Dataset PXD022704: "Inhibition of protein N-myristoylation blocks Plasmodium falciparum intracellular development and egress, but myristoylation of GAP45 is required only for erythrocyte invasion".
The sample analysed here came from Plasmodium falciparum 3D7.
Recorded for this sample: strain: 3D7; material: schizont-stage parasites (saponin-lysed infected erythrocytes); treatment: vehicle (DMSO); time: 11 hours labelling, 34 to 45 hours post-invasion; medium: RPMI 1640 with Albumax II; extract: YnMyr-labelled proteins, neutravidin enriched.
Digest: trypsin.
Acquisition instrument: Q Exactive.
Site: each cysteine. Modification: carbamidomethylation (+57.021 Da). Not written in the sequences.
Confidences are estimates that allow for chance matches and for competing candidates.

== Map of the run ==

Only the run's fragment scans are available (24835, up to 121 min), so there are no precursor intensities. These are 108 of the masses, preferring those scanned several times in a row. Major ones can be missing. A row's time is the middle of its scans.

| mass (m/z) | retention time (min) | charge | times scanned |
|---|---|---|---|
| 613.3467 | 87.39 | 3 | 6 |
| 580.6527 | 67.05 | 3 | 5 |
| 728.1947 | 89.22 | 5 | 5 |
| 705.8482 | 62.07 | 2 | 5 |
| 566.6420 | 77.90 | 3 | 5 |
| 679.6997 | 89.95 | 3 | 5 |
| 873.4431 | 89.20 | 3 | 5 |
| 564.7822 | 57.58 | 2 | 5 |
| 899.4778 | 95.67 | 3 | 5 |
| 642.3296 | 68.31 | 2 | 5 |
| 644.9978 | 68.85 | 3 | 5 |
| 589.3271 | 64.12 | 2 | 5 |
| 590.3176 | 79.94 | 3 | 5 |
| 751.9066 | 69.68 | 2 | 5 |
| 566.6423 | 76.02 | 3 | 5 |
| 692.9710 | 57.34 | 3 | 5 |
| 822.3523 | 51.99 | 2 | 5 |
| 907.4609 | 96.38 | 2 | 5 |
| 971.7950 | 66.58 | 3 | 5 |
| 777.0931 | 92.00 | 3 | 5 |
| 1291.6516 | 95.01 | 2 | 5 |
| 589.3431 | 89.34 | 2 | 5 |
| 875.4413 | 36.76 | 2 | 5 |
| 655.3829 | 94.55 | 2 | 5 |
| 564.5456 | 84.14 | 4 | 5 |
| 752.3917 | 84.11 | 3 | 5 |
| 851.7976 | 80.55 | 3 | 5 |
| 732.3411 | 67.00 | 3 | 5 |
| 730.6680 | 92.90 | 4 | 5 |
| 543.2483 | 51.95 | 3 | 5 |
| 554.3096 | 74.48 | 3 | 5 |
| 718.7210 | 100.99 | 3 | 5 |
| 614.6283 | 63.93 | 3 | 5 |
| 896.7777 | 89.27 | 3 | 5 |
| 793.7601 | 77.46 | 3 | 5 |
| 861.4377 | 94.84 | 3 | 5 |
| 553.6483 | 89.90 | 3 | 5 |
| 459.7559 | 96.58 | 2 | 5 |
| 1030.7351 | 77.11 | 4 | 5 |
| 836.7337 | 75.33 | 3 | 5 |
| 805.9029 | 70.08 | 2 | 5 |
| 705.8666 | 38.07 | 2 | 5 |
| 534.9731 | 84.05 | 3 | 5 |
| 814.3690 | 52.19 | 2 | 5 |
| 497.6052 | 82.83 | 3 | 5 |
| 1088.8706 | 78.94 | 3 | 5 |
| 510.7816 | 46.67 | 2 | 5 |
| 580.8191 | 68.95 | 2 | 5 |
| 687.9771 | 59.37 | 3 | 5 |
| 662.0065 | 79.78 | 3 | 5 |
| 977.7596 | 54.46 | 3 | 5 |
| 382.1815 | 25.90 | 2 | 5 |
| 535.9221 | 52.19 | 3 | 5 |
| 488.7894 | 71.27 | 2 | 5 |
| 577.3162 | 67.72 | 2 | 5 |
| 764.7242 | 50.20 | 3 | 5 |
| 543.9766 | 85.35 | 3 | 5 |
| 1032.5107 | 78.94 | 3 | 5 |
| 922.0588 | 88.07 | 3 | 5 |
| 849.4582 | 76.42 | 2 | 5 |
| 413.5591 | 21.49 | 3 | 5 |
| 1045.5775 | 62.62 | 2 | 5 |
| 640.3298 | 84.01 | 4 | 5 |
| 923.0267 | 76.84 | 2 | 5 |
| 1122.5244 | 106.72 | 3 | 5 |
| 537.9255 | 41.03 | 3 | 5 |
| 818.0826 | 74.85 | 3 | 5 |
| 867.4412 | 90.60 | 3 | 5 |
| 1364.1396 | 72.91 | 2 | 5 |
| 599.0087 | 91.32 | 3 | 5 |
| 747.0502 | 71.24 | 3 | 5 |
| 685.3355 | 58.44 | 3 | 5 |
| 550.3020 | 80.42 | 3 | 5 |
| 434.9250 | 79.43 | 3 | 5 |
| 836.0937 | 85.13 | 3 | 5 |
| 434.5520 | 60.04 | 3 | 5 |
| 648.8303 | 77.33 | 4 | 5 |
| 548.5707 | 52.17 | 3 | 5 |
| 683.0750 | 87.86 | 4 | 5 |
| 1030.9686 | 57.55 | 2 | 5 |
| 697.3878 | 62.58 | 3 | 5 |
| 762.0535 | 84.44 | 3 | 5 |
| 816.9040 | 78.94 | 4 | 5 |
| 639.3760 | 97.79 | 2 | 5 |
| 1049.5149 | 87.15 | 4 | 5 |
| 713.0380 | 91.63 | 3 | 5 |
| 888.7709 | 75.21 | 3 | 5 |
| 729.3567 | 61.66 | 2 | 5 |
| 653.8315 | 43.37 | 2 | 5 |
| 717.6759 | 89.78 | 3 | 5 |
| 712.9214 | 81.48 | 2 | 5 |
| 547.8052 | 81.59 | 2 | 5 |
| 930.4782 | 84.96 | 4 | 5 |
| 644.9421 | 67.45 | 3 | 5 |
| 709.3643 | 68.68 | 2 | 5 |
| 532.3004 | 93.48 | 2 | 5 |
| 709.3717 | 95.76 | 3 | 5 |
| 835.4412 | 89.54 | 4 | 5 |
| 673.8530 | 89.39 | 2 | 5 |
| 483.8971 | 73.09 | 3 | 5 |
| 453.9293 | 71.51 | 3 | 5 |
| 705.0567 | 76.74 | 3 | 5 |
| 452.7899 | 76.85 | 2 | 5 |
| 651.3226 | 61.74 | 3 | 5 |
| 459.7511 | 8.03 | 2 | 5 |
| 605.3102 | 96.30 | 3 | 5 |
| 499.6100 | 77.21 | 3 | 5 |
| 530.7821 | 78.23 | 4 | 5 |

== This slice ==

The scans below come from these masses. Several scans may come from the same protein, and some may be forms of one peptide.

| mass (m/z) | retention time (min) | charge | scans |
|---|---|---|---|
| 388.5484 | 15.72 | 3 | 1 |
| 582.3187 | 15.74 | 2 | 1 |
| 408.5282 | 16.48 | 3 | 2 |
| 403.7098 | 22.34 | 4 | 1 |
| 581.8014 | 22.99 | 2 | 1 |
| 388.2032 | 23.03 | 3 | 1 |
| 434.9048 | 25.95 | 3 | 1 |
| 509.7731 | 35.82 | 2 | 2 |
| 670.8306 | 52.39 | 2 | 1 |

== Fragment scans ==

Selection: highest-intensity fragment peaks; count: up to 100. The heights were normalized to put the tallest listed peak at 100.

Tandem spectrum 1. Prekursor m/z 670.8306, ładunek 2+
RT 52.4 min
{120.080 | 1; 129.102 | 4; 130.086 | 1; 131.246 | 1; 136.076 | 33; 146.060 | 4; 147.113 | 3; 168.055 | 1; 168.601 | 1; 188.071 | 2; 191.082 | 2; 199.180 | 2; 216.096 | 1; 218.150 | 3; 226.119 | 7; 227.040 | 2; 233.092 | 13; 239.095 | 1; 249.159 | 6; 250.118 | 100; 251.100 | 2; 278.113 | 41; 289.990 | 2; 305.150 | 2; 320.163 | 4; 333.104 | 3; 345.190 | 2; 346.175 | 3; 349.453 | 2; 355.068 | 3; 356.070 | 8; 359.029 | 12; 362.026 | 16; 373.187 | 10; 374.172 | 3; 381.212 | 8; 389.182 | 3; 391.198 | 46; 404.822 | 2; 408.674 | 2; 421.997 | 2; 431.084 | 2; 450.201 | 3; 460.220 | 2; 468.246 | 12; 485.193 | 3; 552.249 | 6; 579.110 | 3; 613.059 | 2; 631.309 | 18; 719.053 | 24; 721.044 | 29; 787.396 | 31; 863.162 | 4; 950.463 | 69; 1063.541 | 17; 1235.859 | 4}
Rank 1: NYIYGVYSYAK
Probability correct: 99%
Peak labels:
ion	m/z
y1-H2O	129.10
y1-NH3	130.09
imm(Y)	136.08
y1	147.11
y2	218.15
int. YS-H2O	233.09
a2	250.12
int. YS	251.10
b2	278.11
int. YGV	320.16
b3-H2O	373.19
b3-NH3	374.17
y3	381.21
b3	391.20
y4	468.25
y5	631.31
y7	787.40
y8	950.46
y9	1063.54

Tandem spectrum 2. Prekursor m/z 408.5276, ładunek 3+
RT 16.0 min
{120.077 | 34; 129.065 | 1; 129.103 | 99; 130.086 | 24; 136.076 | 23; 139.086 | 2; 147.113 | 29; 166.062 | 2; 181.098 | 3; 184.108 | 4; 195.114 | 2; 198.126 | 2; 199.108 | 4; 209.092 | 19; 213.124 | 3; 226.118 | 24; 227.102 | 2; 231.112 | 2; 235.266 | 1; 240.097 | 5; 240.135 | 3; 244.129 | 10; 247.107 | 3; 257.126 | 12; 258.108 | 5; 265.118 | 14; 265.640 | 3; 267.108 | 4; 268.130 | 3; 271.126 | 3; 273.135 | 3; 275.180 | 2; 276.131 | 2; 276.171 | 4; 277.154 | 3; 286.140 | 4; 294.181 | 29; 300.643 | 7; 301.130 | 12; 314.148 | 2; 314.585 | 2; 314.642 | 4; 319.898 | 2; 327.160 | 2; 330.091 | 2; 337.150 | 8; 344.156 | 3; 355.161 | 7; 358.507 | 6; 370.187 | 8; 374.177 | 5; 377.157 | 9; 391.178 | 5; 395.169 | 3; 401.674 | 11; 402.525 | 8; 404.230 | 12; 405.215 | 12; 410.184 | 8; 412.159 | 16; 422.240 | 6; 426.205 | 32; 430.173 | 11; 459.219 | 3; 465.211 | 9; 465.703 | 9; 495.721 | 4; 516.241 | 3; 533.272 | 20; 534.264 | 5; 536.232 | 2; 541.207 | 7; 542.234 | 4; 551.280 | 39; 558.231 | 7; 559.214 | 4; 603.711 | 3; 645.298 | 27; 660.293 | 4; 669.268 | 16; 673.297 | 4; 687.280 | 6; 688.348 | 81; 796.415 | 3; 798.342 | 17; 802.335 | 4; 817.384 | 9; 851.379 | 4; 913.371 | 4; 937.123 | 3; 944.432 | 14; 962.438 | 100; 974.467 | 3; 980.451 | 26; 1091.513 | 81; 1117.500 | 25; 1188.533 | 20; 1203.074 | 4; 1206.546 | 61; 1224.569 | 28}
Rank 1: DKEYHEQFK
Probability correct: 99%
Peak labels:
ion	m/z
y1-H2O	129.10
y1-NH3	130.09
imm(Y)	136.08
y1	147.11
b2-H2O	226.12
b2-NH3	227.10
int. EQ-H2O	240.10
b2	244.13
int. EQ	258.11
int. HE	267.11
int. YH-CO	273.14
y2-H2O	276.17
y2-NH3	277.15
y2	294.18
int. YH	301.13
b5++	337.15
b3-H2O	355.16
y8+++	370.19
int. HEQ-H2O	377.16
int. HEQ	395.17
b6++	401.67
p-H2O+++	402.53
y3-H2O	404.23
y3-NH3	405.22
int. EYH-H2O	412.16
y3	422.24
y6++	426.21
int. EYH	430.17
b7++	465.70
y4-H2O	533.27
y4-NH3	534.26
b4	536.23
int. HEQF	542.23
y4	551.28
int. YHEQ	558.23
int. EYHE	559.21
a5	645.30
b5	673.30
y5	688.35
b6	802.34
b7-NH3	913.37
y7-H2O	962.44
y7	980.45
y8-NH3	1091.51

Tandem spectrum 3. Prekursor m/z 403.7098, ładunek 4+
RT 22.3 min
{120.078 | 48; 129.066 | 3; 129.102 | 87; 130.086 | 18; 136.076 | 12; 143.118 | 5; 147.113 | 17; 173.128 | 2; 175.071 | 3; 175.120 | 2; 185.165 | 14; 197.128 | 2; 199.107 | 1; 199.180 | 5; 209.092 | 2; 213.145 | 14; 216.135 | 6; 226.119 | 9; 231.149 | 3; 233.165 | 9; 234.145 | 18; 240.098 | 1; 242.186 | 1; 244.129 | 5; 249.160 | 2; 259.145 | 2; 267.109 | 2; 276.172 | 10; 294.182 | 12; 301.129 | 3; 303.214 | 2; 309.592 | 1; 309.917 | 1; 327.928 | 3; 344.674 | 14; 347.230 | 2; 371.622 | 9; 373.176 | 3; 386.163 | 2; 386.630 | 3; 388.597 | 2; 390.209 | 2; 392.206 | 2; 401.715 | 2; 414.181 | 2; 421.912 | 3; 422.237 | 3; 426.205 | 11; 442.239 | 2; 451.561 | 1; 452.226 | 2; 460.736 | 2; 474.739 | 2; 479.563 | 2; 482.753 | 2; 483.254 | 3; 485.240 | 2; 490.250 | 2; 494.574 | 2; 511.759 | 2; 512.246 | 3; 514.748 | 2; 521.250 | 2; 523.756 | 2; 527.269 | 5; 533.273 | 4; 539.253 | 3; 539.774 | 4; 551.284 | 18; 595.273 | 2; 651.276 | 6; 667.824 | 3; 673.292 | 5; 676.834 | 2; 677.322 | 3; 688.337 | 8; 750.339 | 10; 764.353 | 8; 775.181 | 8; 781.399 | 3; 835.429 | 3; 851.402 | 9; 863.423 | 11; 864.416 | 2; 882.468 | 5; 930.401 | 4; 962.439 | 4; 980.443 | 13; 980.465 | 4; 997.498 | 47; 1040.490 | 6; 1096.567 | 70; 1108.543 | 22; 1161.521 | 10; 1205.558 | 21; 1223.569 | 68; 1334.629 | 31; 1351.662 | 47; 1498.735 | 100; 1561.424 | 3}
Compared with scan 2, the neutral mass is about 388.25 Da heavier. The peaks in common include that scan's y1, y2, y3, y4, y5, y6++ and y7.
Rank 1: LFKDKEYHEQFK
Probability correct: 99%
Peak labels:
ion	m/z
imm(F)	120.08
y1-H2O	129.10
y1-NH3	130.09
imm(Y)	136.08
y1	147.11
a2	233.17
b4-NH3++	244.13
int. HE	267.11
y2-H2O	276.17
y2	294.18
int. YH	301.13
y5++	344.67
y3	422.24
y6++	426.21
y4-H2O	533.27
y4	551.28
y10-NH3++	667.82
y5	688.34
y6	851.40
y7-H2O	962.44
y7	980.44
y8	1108.54
y9-H2O	1205.56
y9	1223.57
y10-NH3	1334.63
y10	1351.66
y11	1498.74

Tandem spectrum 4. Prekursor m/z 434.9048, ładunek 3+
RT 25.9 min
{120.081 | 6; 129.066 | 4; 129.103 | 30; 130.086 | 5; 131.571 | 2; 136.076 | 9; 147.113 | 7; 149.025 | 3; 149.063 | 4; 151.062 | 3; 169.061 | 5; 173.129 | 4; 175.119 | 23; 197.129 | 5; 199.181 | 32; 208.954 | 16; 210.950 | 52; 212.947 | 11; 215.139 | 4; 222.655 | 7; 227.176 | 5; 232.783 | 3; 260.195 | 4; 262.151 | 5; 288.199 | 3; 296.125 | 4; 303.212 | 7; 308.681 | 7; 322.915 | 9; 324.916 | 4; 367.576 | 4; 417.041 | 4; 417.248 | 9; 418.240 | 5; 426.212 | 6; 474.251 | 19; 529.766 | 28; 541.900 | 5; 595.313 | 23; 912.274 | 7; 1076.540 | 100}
Rank 1: IIETTEGDLRR
Probability correct: 98%
Peak labels:
ion	m/z
y1	175.12
a2	199.18
y3++	222.66
b2	227.18
y5++	308.68
y8++	474.25
y9-H2O++	529.77
y10++	595.31
y9	1076.54

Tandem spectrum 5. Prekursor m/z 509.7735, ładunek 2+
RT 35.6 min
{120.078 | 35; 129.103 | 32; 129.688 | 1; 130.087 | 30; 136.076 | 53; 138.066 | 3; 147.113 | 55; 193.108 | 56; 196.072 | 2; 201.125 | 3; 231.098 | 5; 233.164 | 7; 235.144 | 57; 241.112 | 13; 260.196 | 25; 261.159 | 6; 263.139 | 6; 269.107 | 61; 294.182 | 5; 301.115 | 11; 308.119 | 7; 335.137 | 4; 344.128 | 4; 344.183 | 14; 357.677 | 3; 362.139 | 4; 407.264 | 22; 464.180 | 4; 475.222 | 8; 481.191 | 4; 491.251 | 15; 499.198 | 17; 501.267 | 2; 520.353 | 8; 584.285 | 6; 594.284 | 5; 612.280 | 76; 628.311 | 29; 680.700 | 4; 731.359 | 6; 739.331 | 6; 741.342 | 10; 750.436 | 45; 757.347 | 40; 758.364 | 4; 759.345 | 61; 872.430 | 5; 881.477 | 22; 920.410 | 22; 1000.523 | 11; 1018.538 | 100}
Rank 1: HMTEIFIK
Probability correct: 99%
Peak labels:
ion	m/z
imm(F)	120.08
y1-H2O	129.10
y1-NH3	130.09
y1	147.11
int. TE	231.10
int. IF-CO	233.16
a2	241.11
y2	260.20
int. IF	261.16
b2	269.11
int. MTE-H2O	344.13
int. TEI	344.18
int. MTE	362.14
y3	407.26
int. MTEI	475.22
b4-H2O	481.19
int. TEIF	491.25
b4	499.20
y4	520.35
a5	584.29
b5	612.28
b6-H2O	741.34
y6	750.44
b6	759.35
b7	872.43
y7	881.48
p	1018.54

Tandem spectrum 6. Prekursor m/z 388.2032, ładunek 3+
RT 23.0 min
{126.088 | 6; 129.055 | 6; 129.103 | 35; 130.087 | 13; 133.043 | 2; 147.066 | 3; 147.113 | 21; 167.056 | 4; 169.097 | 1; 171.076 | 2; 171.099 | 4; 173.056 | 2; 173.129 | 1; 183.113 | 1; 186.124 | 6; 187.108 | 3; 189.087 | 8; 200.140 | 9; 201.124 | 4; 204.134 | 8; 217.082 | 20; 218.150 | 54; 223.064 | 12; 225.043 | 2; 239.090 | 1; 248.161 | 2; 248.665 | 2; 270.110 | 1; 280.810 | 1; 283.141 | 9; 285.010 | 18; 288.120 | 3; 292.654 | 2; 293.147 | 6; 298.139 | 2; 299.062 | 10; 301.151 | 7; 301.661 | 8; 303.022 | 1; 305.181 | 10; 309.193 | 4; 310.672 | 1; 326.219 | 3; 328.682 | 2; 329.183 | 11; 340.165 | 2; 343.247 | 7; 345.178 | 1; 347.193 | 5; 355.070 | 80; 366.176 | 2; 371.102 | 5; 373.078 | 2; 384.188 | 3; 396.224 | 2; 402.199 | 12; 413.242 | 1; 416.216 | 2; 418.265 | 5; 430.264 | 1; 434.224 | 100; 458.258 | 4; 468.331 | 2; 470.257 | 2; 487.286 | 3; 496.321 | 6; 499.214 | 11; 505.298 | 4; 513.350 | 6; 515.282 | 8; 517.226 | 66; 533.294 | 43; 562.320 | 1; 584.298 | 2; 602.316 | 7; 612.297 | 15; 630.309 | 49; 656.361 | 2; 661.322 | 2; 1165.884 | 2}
Rank 1: N[Deamidated]GKTDIVSEAK
Probability correct: 99%
Peak labels:
ion	m/z
y1-H2O	129.10
y1-NH3	130.09
y1	147.11
int. VS-H2O	169.10
b2	173.06
int. GK	186.12
int. VS	187.11
int. TD-CO	189.09
y2-H2O	200.14
y2-NH3	201.12
int. TD	217.08
y2	218.15
int. SEA-H2O	270.11
b3-H2O	283.14
int. SEA	288.12
b3	301.15
y3-H2O	329.18
int. KTD	345.18
y3	347.19
b4-H2O	384.19
b4	402.20
y4-H2O	416.22
y4	434.22
int. KTDI	458.26
b5-H2O	499.21
y5-H2O	515.28
b5	517.23
y5	533.29
a6	602.32
b6-H2O	612.30
b6	630.31

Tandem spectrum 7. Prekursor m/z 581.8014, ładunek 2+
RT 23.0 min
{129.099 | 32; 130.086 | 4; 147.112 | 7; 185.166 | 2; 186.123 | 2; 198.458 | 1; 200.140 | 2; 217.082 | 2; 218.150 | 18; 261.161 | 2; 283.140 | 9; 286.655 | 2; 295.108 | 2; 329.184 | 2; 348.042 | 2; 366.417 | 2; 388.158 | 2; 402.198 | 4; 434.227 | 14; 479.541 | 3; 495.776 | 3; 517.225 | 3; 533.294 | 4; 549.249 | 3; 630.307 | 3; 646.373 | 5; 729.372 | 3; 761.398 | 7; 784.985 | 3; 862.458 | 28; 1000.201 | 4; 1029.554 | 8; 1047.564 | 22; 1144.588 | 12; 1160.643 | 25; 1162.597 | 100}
Same neutral mass as scan 6, at another charge and at about the same time. The peaks in common include scan 6's b4, b5, b6, y1, y2, y4 and y5.
Rank 1: N[Deamidated]GKTDIVSEAK
Probability correct: 99%
Peak labels:
ion	m/z
y1-NH3	130.09
y1	147.11
int. GK	186.12
y2-H2O	200.14
int. TD	217.08
y2	218.15
b3-H2O	283.14
y3-H2O	329.18
b4	402.20
y4	434.23
y9++	495.78
b5	517.23
y5	533.29
b6	630.31
y6	646.37
b7	729.37
y7	761.40
y8	862.46
y10-H2O	1029.55
y10	1047.56
p	1162.60

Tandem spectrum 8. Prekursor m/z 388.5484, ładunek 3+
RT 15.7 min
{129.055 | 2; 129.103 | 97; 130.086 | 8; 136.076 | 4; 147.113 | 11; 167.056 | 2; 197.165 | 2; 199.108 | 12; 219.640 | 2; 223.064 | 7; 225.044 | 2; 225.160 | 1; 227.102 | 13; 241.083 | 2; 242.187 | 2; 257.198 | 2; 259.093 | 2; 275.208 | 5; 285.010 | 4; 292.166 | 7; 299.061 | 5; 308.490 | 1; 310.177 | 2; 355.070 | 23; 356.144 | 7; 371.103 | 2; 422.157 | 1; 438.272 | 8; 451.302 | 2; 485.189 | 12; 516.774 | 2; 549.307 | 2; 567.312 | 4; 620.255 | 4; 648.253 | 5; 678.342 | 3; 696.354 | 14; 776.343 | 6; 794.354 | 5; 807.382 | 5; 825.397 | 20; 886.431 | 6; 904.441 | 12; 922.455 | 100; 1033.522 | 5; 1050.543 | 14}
Rank 1: IKPEEEYKK
Probability correct: 99%
Peak labels:
ion	m/z
y1-H2O	129.10
y1-NH3	130.09
imm(Y)	136.08
y1	147.11
int. PE-CO	199.11
y3++	219.64
b2-NH3	225.16
int. PE	227.10
int. EE-H2O	241.08
b2	242.19
y2-H2O	257.20
int. EE	259.09
y2	275.21
int. YK	292.17
int. PEE	356.14
int. EEY	422.16
y3	438.27
int. PEEE	485.19
y8-H2O++	516.77
y4-H2O	549.31
y4	567.31
int. PEEEY	648.25
y5-H2O	678.34
y5	696.35
int. PEEEYK	776.34
y6-H2O	807.38
y6	825.40
y7-H2O	904.44
y7	922.46
y8-NH3	1033.52
y8	1050.54

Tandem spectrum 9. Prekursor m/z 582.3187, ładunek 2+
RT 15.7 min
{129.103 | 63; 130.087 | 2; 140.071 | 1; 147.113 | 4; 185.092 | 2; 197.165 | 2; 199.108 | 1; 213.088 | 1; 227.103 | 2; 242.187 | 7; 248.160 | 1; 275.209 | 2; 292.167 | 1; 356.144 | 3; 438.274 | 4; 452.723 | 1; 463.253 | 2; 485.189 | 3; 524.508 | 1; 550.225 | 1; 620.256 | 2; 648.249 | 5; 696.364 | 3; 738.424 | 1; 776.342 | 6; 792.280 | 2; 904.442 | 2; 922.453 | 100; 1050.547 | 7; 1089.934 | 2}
Same neutral mass as scan 8, at another charge and at about the same time. The peaks in common include that scan's b2, y1, y2, y3, y5, y7 and y8.
Rank 1: IKPEEEYKK
Probability correct: 99%
Peak labels:
ion	m/z
y1-H2O	129.10
y1-NH3	130.09
y1	147.11
int. PE-CO	199.11
int. PE	227.10
b2	242.19
y2	275.21
int. YK	292.17
int. PEE	356.14
y3	438.27
y7-H2O++	452.72
int. PEEE	485.19
int. PEEEY	648.25
y5	696.36
int. PEEEYK	776.34
y7-H2O	904.44
y7	922.45
y8	1050.55

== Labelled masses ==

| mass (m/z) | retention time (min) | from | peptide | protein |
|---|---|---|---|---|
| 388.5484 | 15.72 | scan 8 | IKPEEEYKK | Merozoite surface protein 7 (Q8IDX8) |
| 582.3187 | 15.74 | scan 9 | IKPEEEYKK | Merozoite surface protein 7 (Q8IDX8) |
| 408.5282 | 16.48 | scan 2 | DKEYHEQFK | Merozoite surface protein 7 (Q8IDX8) |
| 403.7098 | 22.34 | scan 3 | LFKDKEYHEQFK | Merozoite surface protein 7 (Q8IDX8) |
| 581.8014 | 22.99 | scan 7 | N[Deamidated]GKTDIVSEAK | Merozoite surface protein 7 (Q8IDX8) |
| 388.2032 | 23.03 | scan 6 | N[Deamidated]GKTDIVSEAK | Merozoite surface protein 7 (Q8IDX8) |
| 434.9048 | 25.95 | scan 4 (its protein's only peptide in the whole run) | IIETTEGDLRR | Replication factor C subunit 2, putative (O96260) (rests on one peptide) |
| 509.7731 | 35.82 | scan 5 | HMTEIFIK | Merozoite surface protein 7 (Q8IDX8) |
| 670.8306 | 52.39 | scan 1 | NYIYGVYSYAK | Merozoite surface protein 7 (Q8IDX8) |

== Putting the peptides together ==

- Scans 1, 2, 3, 5, 6, 7, 8 and 9: 6 peptides of Merozoite surface protein 7 (PF3D7_1335100, Q8IDX8). These scans cover residues 280-321 and 331-339 of its 351 residues.